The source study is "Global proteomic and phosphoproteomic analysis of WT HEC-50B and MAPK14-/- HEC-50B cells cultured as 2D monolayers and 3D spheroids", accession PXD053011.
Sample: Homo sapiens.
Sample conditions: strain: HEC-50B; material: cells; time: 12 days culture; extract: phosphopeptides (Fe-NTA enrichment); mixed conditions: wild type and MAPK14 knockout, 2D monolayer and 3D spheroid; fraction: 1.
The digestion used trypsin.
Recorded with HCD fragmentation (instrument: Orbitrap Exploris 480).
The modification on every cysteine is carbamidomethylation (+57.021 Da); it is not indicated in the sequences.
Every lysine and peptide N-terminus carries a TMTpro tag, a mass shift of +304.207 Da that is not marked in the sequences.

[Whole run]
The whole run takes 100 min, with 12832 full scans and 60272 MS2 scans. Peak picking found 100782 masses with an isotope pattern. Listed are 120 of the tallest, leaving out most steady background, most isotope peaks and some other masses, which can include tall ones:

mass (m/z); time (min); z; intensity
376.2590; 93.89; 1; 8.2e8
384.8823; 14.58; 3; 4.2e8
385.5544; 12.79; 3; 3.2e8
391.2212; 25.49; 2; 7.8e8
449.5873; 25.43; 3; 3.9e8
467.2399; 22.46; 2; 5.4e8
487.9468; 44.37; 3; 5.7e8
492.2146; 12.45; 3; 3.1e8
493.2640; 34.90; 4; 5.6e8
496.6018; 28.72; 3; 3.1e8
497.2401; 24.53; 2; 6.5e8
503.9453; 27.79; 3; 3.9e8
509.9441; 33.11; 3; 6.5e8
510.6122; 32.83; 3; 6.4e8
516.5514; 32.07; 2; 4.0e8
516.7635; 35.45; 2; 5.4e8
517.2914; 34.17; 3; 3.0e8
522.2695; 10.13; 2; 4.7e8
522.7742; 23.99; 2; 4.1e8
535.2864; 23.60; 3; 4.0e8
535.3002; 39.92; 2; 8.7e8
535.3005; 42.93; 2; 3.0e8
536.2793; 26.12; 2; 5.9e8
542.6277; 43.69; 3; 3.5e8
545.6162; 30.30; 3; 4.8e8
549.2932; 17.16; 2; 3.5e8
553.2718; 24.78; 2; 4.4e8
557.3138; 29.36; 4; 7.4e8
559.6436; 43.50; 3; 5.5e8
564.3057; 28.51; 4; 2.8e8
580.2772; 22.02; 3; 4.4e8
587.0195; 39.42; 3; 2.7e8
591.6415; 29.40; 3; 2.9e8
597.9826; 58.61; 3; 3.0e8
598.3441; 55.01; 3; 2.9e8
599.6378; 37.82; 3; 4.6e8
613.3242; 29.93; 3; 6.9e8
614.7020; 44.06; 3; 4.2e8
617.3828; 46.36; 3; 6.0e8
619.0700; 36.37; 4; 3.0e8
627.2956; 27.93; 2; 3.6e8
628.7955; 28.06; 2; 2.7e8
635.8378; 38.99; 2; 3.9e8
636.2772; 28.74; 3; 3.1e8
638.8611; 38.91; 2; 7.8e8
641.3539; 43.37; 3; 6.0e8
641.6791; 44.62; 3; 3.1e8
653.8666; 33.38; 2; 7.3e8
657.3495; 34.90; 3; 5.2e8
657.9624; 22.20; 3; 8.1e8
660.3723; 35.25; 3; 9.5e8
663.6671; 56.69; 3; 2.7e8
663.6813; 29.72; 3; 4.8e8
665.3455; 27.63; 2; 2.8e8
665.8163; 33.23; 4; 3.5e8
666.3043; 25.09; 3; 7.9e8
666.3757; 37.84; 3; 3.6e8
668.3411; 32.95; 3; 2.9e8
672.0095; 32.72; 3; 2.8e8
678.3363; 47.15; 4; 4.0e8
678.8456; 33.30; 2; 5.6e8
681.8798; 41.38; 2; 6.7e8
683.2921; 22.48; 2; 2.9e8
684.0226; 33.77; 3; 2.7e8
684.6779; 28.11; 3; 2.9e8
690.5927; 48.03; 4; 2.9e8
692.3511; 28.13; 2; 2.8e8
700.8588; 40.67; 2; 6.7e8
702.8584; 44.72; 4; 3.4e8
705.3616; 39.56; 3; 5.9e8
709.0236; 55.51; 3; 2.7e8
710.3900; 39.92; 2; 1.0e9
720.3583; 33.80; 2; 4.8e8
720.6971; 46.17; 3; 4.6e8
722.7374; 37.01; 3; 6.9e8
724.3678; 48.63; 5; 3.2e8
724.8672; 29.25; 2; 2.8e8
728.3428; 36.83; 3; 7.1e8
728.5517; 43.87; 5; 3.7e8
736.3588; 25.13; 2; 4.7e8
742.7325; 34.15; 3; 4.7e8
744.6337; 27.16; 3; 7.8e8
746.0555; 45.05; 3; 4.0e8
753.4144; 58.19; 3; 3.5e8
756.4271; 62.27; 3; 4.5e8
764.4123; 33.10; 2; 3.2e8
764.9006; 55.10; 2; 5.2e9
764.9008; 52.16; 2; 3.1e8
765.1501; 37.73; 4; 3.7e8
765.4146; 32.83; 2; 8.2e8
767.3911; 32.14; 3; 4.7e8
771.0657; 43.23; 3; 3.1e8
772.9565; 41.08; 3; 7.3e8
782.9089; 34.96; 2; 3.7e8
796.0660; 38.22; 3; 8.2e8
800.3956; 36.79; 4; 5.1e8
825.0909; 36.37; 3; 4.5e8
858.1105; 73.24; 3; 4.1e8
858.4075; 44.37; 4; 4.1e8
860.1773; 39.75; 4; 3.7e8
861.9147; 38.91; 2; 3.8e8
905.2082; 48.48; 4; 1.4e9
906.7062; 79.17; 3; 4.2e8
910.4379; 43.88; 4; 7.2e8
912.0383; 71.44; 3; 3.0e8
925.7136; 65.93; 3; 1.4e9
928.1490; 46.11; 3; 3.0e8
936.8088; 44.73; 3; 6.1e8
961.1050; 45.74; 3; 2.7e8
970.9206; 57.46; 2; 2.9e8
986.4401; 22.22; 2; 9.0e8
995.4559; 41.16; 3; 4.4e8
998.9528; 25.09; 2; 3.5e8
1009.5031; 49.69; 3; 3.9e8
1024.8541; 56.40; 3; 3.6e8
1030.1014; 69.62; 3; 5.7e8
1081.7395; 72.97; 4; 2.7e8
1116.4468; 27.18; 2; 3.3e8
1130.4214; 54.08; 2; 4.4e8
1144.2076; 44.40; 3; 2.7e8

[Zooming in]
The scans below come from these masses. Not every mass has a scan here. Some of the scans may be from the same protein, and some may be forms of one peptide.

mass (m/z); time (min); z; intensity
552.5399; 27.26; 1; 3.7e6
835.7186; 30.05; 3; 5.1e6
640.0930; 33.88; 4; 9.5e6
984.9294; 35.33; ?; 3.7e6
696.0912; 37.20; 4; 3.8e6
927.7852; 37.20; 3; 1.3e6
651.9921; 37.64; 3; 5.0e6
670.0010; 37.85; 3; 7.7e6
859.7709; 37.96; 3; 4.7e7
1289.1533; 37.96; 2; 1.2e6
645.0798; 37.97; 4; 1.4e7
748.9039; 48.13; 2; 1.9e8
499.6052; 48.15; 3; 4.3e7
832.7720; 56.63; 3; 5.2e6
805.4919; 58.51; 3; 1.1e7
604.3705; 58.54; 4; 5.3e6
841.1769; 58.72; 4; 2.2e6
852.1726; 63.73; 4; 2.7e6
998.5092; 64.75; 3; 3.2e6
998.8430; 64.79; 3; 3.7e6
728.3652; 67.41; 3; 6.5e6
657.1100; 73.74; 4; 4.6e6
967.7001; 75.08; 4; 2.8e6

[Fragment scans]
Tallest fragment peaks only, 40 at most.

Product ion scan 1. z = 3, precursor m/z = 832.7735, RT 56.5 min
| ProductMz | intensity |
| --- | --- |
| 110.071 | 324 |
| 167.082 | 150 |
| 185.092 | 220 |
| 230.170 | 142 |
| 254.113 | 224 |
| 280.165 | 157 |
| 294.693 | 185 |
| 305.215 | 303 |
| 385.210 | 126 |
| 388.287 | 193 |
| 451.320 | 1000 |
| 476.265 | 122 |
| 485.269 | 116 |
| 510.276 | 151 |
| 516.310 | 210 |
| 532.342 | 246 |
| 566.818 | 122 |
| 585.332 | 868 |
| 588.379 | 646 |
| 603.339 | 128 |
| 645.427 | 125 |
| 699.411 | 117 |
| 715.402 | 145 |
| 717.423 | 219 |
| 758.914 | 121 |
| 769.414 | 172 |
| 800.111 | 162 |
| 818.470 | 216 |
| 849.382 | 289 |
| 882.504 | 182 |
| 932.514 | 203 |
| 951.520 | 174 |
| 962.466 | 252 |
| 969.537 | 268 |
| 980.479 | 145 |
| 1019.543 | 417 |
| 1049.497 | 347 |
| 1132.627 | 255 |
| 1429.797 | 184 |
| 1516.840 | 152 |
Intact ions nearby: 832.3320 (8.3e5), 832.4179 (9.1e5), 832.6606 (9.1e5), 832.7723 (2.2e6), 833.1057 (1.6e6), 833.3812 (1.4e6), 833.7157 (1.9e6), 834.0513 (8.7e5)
Hits: {"PNS(+79.97)PSISPSILSNTEHK": 0.90, "PNSPS(+79.97)ISPSILSNTEHK": 0.05}
Too few site-determining ions to place the modification firmly.
Source protein: Ataxin-2 (ATXN2, Q99700)
Peaks accounted for, taking the likeliest candidate:
451.320,y1
585.332,b3-H3PO4
588.379,y2
1019.543,y6
1049.497,b7-H2O
110.071,imm H
305.215,intact tag
849.382,b5-H2O
969.537,b7-H3PO4
1132.627,y7
962.466,b6-H2O
185.092,PS internal
717.423,y3
818.470,y4
516.310,b2
932.514,y5
294.693,y2²⁺
1429.797,y10
882.504,b6-H3PO4
769.414,b5-H3PO4
800.111,precursor-H3PO4³⁺
1516.840,y11
510.276,y6²⁺
167.082,PS-H2O internal
715.402,y10²⁺
980.479,b6
385.210,PSIS internal
566.818,y7²⁺
758.914,y11²⁺
699.411,y3-H2O

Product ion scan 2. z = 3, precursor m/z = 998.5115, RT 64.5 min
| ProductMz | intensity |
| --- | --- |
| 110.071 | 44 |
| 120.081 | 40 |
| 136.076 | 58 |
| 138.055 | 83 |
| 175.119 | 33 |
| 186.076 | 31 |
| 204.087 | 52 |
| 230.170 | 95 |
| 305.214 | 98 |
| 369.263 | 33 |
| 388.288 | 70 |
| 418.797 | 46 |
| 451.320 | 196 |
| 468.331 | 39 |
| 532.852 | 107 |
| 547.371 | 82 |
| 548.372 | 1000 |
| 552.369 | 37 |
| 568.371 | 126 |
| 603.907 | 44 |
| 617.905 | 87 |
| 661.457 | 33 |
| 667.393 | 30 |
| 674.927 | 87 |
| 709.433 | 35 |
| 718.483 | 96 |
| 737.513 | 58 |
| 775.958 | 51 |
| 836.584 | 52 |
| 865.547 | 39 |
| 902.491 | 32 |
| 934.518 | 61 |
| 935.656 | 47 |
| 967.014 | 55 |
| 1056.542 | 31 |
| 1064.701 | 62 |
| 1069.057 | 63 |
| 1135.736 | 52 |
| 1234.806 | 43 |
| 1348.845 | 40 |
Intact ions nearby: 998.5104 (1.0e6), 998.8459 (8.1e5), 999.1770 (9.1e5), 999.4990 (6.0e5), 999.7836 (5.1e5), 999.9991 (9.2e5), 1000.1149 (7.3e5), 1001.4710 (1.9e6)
Hits: {"KVVEAVNSDS(+79.97)DS(+79.97)EFGIPK": 0.55, "KVVEAVNS(+79.97)DSDS(+79.97)EFGIPK": 0.20, "KVVEAVNS(+79.97)DS(+79.97)DSEFGIPK": 0.20}
Too few site-determining ions to place the modification firmly.
Source protein: DNA topoisomerase 2-beta (TOP2B, Q02880)
Peaks accounted for, taking the likeliest candidate:
548.372,y2
451.320,y1
568.371,b5²⁺
532.852,b4²⁺
305.214,intact tag
718.483,y4
674.927,b7²⁺
617.905,b6²⁺
1064.701,b4
737.513,b1
1135.736,b5
836.584,b2
775.958,b9²⁺
935.656,b3
418.797,b2²⁺
1234.806,b6
120.081,imm F
1348.845,b7
865.547,y5
468.331,b3²⁺
709.433,b8-H2O²⁺
661.457,y3
369.263,b1²⁺

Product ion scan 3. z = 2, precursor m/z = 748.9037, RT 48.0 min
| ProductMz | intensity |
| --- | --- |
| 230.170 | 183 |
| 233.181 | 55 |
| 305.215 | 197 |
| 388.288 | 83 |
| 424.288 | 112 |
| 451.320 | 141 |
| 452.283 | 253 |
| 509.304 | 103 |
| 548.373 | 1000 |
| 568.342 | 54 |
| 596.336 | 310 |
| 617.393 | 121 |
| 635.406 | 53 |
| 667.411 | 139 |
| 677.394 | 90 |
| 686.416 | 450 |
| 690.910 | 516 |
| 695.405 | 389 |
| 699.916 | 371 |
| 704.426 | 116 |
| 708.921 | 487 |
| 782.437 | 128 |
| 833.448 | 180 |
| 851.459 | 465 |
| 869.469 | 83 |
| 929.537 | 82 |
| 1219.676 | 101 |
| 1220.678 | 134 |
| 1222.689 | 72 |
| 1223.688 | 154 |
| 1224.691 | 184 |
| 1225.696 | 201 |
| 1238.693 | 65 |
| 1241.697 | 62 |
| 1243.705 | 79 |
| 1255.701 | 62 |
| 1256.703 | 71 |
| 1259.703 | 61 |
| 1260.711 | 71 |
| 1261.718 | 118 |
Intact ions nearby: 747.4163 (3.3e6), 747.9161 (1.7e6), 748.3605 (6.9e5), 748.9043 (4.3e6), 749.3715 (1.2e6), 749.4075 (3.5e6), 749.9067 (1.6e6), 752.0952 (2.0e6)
Hits: {"FGSVSS(+79.97)PK": 0.98}
Source protein: PDZ and LIM domain protein 5 (PDLIM5, Q96HC4)
Peaks accounted for:
548.373,y2
851.459,b6-H3PO4
695.405,b4
699.916,precursor-H3PO4²⁺
596.336,b3
452.283,b1
305.215,intact tag
451.320,y1
667.411,a4
782.437,b5
617.393,y3-H3PO4
704.426,y4-H3PO4
424.288,a1
509.304,b2
677.394,b4-H2O
568.342,a3

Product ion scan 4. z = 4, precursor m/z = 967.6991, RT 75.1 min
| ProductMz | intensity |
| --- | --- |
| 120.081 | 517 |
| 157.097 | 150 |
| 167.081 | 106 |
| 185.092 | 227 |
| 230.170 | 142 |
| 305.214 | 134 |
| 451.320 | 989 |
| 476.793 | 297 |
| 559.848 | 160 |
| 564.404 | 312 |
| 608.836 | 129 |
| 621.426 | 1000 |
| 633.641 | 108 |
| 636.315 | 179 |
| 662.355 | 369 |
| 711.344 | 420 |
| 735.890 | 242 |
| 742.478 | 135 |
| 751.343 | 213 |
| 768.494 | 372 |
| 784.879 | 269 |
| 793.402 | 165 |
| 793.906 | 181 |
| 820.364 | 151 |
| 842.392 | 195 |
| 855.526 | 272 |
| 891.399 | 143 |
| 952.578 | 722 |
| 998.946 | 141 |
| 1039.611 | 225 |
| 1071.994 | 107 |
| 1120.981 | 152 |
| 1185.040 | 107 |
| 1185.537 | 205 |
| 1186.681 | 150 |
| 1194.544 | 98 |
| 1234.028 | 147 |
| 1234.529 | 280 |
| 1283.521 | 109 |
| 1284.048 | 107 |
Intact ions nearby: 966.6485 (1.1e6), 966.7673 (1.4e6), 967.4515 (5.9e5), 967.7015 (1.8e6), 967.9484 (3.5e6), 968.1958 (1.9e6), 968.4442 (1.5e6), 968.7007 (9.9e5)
Hits: {"SEDDS(+79.97)AKFDSNEEDS(+79.97)ASVFSPSFGLK": 0.40, "SEDDS(+79.97)AKFDSNEEDSAS(+79.97)VFSPSFGLK": 0.40, "SEDDS(+79.97)AKFDS(+79.97)NEEDSASVFSPSFGLK": 0.15}
Too few site-determining ions to place the modification firmly.
Source protein: DNA topoisomerase 2-beta (TOP2B, Q02880)
Peaks accounted for, taking the likeliest candidate:
621.426,y3
451.320,y1
952.578,y6
120.081,imm F
711.344,b7²⁺
768.494,y4
662.355,b7-H3PO4²⁺
564.404,y2
476.793,y6²⁺
855.526,y5
784.879,b8²⁺
735.890,b8-H3PO4²⁺
185.092,SP internal
1039.611,y7
751.343,b4
842.392,b9²⁺
793.906,b9-H3PO4²⁺ isotope
636.315,b3
793.402,b9-H3PO4²⁺
1120.981,b14-NH3²⁺
820.364,b5-H3PO4
157.097,SP-CO internal
1186.681,y8
891.399,b6-H3PO4
998.946,b12-NH3²⁺
305.214,intact tag
167.081,SP-H2O internal

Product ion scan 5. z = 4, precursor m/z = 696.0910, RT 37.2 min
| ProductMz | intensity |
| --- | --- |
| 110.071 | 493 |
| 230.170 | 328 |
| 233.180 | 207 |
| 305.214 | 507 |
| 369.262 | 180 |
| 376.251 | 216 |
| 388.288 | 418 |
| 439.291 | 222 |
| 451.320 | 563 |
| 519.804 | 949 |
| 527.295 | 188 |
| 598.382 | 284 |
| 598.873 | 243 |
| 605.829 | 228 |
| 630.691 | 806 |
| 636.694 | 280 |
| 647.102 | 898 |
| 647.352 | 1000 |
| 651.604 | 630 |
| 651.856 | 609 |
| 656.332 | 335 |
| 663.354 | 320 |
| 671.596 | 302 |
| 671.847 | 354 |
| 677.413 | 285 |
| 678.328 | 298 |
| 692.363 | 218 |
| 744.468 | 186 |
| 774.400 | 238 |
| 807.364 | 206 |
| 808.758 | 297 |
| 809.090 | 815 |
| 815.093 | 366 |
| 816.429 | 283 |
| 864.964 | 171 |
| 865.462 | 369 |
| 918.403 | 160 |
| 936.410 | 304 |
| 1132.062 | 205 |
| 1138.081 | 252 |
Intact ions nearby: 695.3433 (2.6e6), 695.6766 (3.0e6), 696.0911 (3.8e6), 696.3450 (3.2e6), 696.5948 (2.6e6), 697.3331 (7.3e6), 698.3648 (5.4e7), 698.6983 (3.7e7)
Hits: {"KAS(+79.97)GS(+79.97)ENEGDYNPGRK": 0.90}
Source protein: DNA topoisomerase 2-beta (TOP2B, Q02880)
Peaks accounted for:
519.804,y6²⁺
451.320,y1
305.214,intact tag
671.847,precursor-H3PO4⁴⁺ isotope
671.596,precursor-H3PO4⁴⁺
605.829,y8²⁺
439.291,b3-H3PO4²⁺
744.468,y4-NH3
369.262,b1²⁺

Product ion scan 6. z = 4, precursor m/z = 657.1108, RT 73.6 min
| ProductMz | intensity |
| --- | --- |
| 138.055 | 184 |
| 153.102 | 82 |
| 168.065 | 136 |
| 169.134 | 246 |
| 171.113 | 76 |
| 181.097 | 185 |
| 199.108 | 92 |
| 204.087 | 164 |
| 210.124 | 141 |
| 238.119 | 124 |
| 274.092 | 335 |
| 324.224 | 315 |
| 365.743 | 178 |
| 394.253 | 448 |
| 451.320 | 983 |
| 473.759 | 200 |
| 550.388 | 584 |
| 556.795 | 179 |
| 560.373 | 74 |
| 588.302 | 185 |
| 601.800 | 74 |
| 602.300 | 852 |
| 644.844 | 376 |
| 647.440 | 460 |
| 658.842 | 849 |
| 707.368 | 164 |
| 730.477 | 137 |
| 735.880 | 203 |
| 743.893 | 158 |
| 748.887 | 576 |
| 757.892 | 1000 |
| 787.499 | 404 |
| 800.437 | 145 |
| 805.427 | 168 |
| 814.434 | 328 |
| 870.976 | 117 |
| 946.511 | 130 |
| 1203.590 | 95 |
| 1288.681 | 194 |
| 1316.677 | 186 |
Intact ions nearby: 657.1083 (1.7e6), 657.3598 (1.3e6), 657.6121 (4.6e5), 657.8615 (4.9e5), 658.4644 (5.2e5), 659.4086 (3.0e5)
Hits: {"DRCPLPCIPTLIGT(+79.97)PVK": 0.99}
Source protein: Rac GTPase-activating protein 1 (RACGAP1, Q9H0H5)
Peaks accounted for:
757.892,b10²⁺
451.320,y1
602.300,b7²⁺
658.842,b8²⁺
550.388,y2
748.887,b10-H2O²⁺
647.440,y3
394.253,y5-H3PO4²⁺
787.499,y5-H3PO4
814.434,b11²⁺
324.224,y3²⁺
473.759,b5²⁺
1288.681,a8
1316.677,b8
181.097,PT-H2O internal
365.743,y4-H3PO4²⁺
805.427,b11-H2O²⁺
707.368,b9²⁺
730.477,y4-H3PO4
946.511,b5
870.976,b12²⁺
1203.590,b7
199.108,PT internal
171.113,IG internal

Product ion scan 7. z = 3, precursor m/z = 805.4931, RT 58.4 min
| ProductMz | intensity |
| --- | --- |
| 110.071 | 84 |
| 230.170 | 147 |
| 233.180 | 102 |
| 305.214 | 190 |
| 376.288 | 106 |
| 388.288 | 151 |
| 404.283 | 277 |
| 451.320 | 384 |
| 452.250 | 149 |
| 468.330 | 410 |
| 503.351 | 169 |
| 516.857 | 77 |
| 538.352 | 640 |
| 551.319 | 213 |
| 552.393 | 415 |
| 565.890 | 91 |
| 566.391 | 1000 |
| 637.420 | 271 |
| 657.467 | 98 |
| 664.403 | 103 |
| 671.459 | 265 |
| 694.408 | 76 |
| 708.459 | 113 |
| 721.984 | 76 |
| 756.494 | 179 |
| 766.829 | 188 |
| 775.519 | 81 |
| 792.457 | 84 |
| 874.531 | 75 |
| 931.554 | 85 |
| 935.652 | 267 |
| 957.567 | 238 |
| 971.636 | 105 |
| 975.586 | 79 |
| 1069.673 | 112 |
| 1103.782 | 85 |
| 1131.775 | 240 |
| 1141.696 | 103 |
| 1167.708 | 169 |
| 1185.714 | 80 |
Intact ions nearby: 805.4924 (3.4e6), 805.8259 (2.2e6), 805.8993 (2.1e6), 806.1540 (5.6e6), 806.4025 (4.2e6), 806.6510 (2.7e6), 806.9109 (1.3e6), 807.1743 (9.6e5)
Hits: {"VVKPVPITS(+79.97)PAVSK": 0.98}
Source protein: PDZ and LIM domain protein 5 (PDLIM5, Q96HC4)
Peaks accounted for:
566.391,b5²⁺
538.352,y2
468.330,b3²⁺
451.320,y1
404.283,b1
637.420,y3
935.652,b3
671.459,b7²⁺
1131.775,b5
305.214,intact tag
756.494,b9-H3PO4²⁺
503.351,b2
708.459,y4
376.288,a1
1103.782,a5
1185.714,y9-H3PO4
975.586,y7-H3PO4
516.857,b4²⁺
721.984,b8²⁺
874.531,y6-H3PO4

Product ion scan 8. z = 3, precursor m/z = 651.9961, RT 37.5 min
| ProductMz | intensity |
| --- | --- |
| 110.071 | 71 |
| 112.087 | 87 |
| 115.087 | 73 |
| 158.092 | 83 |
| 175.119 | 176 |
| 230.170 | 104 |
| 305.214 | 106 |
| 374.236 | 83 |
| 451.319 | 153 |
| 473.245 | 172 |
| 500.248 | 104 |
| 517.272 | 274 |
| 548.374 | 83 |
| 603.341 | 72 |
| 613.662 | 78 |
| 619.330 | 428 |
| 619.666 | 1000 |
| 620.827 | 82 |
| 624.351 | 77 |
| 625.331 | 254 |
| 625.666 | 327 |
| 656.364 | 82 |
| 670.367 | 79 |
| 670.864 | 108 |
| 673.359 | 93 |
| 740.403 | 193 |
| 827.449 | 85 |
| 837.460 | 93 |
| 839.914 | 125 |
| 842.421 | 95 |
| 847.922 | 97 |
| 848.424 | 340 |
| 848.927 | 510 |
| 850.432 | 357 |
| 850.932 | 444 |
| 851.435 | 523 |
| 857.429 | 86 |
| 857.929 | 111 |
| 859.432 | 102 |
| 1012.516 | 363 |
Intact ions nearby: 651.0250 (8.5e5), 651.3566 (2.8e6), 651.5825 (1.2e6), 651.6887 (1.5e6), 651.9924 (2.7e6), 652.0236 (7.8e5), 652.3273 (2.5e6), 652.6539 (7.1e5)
Hits: {"S(+79.97)WQRPNQGVPSTGR": 0.85}
Source protein: PDZ and LIM domain protein 5 (PDLIM5, Q96HC4)
Peaks accounted for:
619.330,precursor-H3PO4³⁺
1012.516,y10
517.272,y5
175.119,y1
670.864,b9-H3PO4²⁺ isotope
305.214,intact tag
500.248,y5-NH3
673.359,y7
112.087,imm R-NH3
158.092,y1-NH3
620.827,b8-H3PO4²⁺
670.367,b9-H3PO4²⁺

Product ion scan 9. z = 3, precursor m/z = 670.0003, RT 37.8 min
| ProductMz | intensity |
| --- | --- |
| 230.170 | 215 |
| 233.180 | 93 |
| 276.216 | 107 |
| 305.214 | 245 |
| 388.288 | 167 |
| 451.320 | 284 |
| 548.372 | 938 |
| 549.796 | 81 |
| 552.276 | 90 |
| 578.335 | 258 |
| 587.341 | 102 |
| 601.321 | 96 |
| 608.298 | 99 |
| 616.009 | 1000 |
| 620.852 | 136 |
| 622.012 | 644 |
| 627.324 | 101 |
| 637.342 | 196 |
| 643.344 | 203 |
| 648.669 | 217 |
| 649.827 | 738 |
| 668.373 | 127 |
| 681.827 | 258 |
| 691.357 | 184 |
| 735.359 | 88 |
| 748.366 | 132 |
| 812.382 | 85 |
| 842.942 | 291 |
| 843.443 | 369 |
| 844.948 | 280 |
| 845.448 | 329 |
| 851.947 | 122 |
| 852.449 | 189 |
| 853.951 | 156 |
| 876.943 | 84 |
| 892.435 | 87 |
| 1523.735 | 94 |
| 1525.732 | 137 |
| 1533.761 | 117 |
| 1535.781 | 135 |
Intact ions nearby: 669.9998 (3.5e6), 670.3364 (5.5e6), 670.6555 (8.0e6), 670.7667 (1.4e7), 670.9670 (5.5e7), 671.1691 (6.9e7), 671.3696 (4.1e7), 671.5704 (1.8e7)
Hits: {"M(+15.99)SSEGPPRMS(+79.97)PK": 0.90}
Source protein: Ataxin-2 (ATXN2, Q99700)
Peaks accounted for:
548.372,y2
451.320,y1
681.827,b10-H3PO4²⁺
578.335,y8-H3PO4²⁺
305.214,intact tag
648.669,precursor-CH4SO³⁺
637.342,precursor-H3PO4³⁺
691.357,b4-CH4SO
627.324,y8²⁺
608.298,b3-H2O
735.359,y10²⁺
812.382,b5

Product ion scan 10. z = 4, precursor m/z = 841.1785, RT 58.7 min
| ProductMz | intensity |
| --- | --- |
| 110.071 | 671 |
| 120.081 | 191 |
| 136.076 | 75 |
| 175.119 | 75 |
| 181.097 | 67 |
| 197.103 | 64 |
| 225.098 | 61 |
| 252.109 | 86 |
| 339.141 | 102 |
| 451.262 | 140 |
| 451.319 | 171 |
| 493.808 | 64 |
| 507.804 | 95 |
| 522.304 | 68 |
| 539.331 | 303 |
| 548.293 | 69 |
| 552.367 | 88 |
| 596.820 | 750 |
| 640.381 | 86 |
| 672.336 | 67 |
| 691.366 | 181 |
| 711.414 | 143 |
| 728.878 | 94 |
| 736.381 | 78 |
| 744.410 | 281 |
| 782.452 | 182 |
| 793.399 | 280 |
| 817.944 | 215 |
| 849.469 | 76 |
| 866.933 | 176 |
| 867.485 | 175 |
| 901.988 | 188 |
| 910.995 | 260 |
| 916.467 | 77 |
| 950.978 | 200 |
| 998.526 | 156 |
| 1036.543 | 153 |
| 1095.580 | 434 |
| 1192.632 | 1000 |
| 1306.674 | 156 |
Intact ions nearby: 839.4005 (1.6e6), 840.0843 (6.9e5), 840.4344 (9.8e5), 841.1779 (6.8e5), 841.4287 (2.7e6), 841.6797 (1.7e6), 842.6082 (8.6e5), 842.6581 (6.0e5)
Hits: {"VSAGRGS(+79.97)ISSGLEFVSHNPPSEAATPPVAR": 0.50, "VS(+79.97)AGRGSISSGLEFVSHNPPSEAATPPVAR": 0.50}
Too few site-determining ions to place the modification firmly.
Source protein: Ataxin-2 (ATXN2, Q99700)
Peaks accounted for, taking the likeliest candidate:
1192.632,y12
596.820,y12²⁺
110.071,imm H
1095.580,y11
539.331,y5
744.410,b13-H3PO4²⁺
793.399,b13²⁺
910.995,b16-H3PO4²⁺
817.944,b14-H3PO4²⁺
950.978,b16-H2O²⁺
120.081,imm F
782.452,y8
866.933,b14²⁺
867.485,b15-H3PO4²⁺
1306.674,y13
998.526,y10
1036.543,b18-H3PO4²⁺
711.414,y7
451.262,b7-H3PO4²⁺
339.141,SHN internal
507.804,b8-H3PO4²⁺
728.878,b12²⁺
640.381,y6
252.109,HN internal
916.467,b15²⁺
175.119,y1
548.293,y11²⁺
522.304,y5-NH3
672.336,b11²⁺
197.103,SH-CO internal
225.098,SH internal

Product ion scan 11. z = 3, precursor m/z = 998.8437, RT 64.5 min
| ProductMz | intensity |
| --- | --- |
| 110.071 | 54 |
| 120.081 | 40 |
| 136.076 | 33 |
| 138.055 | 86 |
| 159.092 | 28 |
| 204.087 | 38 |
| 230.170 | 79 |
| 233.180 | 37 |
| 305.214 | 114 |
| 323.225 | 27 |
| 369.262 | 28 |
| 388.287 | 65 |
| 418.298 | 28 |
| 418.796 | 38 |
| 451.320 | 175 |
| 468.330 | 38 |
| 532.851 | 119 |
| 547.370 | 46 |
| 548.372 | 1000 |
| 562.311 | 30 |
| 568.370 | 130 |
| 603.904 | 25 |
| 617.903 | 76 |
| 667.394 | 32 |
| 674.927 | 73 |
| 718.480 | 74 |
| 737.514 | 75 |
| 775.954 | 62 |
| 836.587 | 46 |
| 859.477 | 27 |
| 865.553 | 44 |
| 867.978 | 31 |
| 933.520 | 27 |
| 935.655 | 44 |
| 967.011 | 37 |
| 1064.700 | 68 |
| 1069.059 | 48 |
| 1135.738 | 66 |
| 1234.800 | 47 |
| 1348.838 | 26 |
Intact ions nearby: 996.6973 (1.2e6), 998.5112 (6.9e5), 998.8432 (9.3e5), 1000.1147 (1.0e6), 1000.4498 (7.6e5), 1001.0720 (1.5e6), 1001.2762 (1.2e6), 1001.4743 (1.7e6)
Hits: {"KVVEAVNSDS(+79.97)DS(+79.97)EFGIPK with an M+1 precursor": 0.90, "KVVEAVNS(+79.97)DSDS(+79.97)EFGIPK with an M+1 precursor": 0.05}
Too few site-determining ions to place the modification firmly.
Source protein: DNA topoisomerase 2-beta (TOP2B, Q02880)
Peaks accounted for, taking the likeliest candidate:
548.372,y2
451.320,y1
568.370,b5²⁺
532.851,b4²⁺
305.214,intact tag
617.903,b6²⁺
737.514,b1
718.480,y4
674.927,b7²⁺
1064.700,b4
1135.738,b5
775.954,b9²⁺
1234.800,b6
836.587,b2
935.655,b3
865.553,y5
120.081,imm F
468.330,b3²⁺
418.796,b2²⁺
867.978,b11-H3PO4²⁺
369.262,b1²⁺
1348.838,b7

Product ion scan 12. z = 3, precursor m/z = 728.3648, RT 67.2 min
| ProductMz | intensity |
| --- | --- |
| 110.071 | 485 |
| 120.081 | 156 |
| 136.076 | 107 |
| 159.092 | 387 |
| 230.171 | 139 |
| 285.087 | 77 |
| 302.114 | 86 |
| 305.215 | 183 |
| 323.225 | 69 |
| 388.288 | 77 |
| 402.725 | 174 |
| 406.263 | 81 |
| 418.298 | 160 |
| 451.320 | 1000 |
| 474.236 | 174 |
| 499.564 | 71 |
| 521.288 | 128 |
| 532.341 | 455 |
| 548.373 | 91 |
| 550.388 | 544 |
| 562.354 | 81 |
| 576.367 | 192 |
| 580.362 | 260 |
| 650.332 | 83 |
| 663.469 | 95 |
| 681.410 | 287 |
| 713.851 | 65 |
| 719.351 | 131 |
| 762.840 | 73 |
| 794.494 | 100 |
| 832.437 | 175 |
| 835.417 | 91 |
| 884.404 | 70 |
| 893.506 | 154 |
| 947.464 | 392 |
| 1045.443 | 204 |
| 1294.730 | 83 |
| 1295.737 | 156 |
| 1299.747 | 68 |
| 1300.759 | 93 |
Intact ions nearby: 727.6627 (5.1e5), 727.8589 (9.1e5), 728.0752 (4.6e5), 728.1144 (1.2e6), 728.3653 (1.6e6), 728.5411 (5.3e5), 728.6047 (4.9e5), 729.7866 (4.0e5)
Hits: {"TDES(+79.97)LDWDSSLVK": 0.99}
Source protein: Rac GTPase-activating protein 1 (RACGAP1, Q9H0H5)
Peaks accounted for:
451.320,y1
550.388,y2
947.464,b6-H3PO4
159.092,imm W
1045.443,b6
305.215,intact tag
832.437,b5-H3PO4
719.351,b4-H3PO4
521.288,b2
663.469,y3
302.114,DW internal
650.332,b3
406.263,b1

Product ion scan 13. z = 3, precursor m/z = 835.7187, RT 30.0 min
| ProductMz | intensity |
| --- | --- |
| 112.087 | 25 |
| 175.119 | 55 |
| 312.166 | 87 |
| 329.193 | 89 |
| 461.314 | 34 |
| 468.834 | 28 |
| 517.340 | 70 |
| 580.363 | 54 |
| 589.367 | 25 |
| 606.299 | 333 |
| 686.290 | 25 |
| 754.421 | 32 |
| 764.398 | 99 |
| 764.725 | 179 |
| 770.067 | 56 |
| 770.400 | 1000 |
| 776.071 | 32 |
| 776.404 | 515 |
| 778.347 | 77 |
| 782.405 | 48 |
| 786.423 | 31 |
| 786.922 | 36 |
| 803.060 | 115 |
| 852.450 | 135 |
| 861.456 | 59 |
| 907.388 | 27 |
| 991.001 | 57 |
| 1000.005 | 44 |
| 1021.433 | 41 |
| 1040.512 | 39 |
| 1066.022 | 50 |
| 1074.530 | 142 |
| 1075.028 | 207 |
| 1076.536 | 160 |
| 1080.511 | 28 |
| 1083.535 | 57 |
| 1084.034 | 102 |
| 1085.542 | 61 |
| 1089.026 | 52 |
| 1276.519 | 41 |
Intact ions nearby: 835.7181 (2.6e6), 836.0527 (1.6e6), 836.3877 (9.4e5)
Hits: {"RKAS(+79.97)GS(+79.97)ENEGDYNPGR": 0.99}
Source protein: DNA topoisomerase 2-beta (TOP2B, Q02880)
Peaks accounted for:
606.299,y5
803.060,precursor-H3PO4³⁺
329.193,y3
312.166,y3-NH3
778.347,y7
517.340,b4-H3PO4²⁺
175.119,y1
1021.433,y9
1276.519,y12-H3PO4
461.314,b1
907.388,y8
112.087,imm R-NH3

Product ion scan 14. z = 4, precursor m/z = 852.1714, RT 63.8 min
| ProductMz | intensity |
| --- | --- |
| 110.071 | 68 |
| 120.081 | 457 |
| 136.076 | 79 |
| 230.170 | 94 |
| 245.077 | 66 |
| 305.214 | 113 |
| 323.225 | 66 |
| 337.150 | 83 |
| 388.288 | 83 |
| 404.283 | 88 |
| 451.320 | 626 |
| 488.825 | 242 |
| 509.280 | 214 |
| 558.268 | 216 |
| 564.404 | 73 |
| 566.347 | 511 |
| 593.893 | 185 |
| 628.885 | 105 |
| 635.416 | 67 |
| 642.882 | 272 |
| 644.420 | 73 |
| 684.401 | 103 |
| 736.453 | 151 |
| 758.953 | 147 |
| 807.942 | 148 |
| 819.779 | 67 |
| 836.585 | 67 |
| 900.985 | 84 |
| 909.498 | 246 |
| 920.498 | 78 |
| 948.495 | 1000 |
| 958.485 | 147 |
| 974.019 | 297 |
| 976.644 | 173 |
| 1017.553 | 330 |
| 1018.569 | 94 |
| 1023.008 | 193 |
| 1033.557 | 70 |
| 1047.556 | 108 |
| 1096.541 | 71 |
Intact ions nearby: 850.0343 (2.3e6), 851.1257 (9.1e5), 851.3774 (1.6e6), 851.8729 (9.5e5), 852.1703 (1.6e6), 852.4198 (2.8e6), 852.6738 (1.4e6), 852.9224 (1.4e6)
Hits: {"VKAS(+79.97)PITNDGEDEFVPS(+79.97)DGLDK": 0.99}
Source protein: DNA topoisomerase 2-beta (TOP2B, Q02880)
Peaks accounted for:
451.320,y1
566.347,y2
120.081,imm F
1017.553,y7-H3PO4
974.019,b13-H3PO4²⁺
642.882,b6²⁺
909.498,b12-H3PO4²⁺
488.825,b4-H3PO4²⁺
558.268,y7²⁺
509.280,y7-H3PO4²⁺
1023.008,b13²⁺
593.893,b6-H3PO4²⁺
976.644,b4-H3PO4
736.453,y4
807.942,b9²⁺
958.485,b12²⁺
758.953,b9-H3PO4²⁺
305.214,intact tag
1047.556,b14-H3PO4²⁺
684.401,b7-H2O²⁺
404.283,b1
920.498,y6-H3PO4
644.420,b7-H3PO4²⁺
1096.541,b14²⁺
836.585,b2
245.077,ED internal

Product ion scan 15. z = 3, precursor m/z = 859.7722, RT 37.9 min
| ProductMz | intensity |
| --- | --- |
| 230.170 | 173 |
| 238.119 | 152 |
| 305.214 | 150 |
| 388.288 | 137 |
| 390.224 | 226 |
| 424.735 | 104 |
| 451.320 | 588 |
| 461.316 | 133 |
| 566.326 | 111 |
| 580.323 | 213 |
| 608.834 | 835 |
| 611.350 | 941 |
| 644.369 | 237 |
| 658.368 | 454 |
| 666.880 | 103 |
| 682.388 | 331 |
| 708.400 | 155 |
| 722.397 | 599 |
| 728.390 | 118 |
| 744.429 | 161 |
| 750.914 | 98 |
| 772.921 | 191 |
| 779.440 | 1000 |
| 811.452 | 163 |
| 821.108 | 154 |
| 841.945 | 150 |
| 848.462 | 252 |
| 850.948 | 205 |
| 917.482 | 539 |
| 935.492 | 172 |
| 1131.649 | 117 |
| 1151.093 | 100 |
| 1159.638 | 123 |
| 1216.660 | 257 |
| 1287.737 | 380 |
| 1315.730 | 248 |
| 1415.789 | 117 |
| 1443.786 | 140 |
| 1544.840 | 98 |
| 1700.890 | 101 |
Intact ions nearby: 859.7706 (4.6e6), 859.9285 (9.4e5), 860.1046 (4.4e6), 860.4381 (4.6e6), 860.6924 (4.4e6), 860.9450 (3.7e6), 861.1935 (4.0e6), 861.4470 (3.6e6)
Hits: {"RGPEVTSQGVQTSS(+79.97)PACK": 0.99}
Source protein: Ataxin-2 (ATXN2, Q99700)
Peaks accounted for:
779.440,y4
611.350,y2
608.834,b9²⁺
722.397,b11²⁺
451.320,y1
658.368,b10²⁺
1287.737,a10
682.388,y3
1216.660,b9
848.462,y5-H3PO4
1315.730,b10
390.224,y4²⁺
580.323,b8²⁺
850.948,b14-H3PO4²⁺
772.921,b12²⁺
935.492,y6-H3PO4
744.429,b4
305.214,intact tag
1443.786,b11
461.316,b1
1159.638,b8
1131.649,a8
1415.789,a11
424.735,y5-H3PO4²⁺
1700.890,b14-H3PO4
1544.840,b12

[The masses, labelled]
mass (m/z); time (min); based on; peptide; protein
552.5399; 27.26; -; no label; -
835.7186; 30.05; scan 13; RKAS(+79.97)GS(+79.97)ENEGDYNPGR; TOP2B
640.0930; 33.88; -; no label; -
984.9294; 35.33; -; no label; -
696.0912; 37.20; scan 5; KAS(+79.97)GS(+79.97)ENEGDYNPGRK; TOP2B
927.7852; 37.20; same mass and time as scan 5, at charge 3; KAS(+79.97)GS(+79.97)ENEGDYNPGRK; TOP2B
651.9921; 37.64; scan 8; S(+79.97)WQRPNQGVPSTGR; PDLIM5
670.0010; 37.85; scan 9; M(+15.99)SSEGPPRMS(+79.97)PK; ATXN2
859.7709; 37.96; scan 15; RGPEVTSQGVQTSS(+79.97)PACK; ATXN2
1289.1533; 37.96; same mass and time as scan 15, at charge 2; RGPEVTSQGVQTSS(+79.97)PACK; ATXN2
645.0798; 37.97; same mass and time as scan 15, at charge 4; RGPEVTSQGVQTSS(+79.97)PACK; ATXN2
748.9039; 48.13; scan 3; FGSVSS(+79.97)PK; PDLIM5
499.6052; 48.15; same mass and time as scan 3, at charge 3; FGSVSS(+79.97)PK; PDLIM5
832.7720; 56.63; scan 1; PNS(+79.97)PSISPSILSNTEHK (site uncertain); ATXN2
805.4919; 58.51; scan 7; VVKPVPITS(+79.97)PAVSK; PDLIM5
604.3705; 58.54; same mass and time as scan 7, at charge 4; VVKPVPITS(+79.97)PAVSK; PDLIM5
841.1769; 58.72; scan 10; VSAGRGS(+79.97)ISSGLEFVSHNPPSEAATPPVAR (site uncertain); ATXN2
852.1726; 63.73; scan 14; VKAS(+79.97)PITNDGEDEFVPS(+79.97)DGLDK; TOP2B
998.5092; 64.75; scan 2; KVVEAVNSDS(+79.97)DS(+79.97)EFGIPK (site uncertain); TOP2B
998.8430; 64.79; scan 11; KVVEAVNSDS(+79.97)DS(+79.97)EFGIPK with an M+1 precursor (site uncertain); TOP2B
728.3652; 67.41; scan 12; TDES(+79.97)LDWDSSLVK; RACGAP1
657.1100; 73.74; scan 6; DRCPLPCIPTLIGT(+79.97)PVK; RACGAP1
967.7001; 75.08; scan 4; SEDDS(+79.97)AKFDSNEEDS(+79.97)ASVFSPSFGLK (site uncertain); TOP2B

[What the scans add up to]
- Scans 1, 9, 10 and 15: 4 peptides of Ataxin-2 (ATXN2, Q99700). These scans cover residues 615-626, 636-665 and 859-893 of its 1313 residues.
- Scans 2, 4, 5, 11, 13 and 14: 5 peptides of DNA topoisomerase 2-beta (TOP2B, Q02880). These scans cover residues 1397-1418, 1457-1482, 1515-1532 and 1547-1563 of its 1626 residues.
- Scans 3, 7 and 8: 3 peptides of PDZ and LIM domain protein 5 (PDLIM5, Q96HC4). These scans cover residues 103-116, 132-139 and 362-375 of its 596 residues.
- Scans 6 and 12: 2 peptides of Rac GTPase-activating protein 1 (RACGAP1, Q9H0H5). These scans cover residues 161-173 and 329-345 of its 632 residues.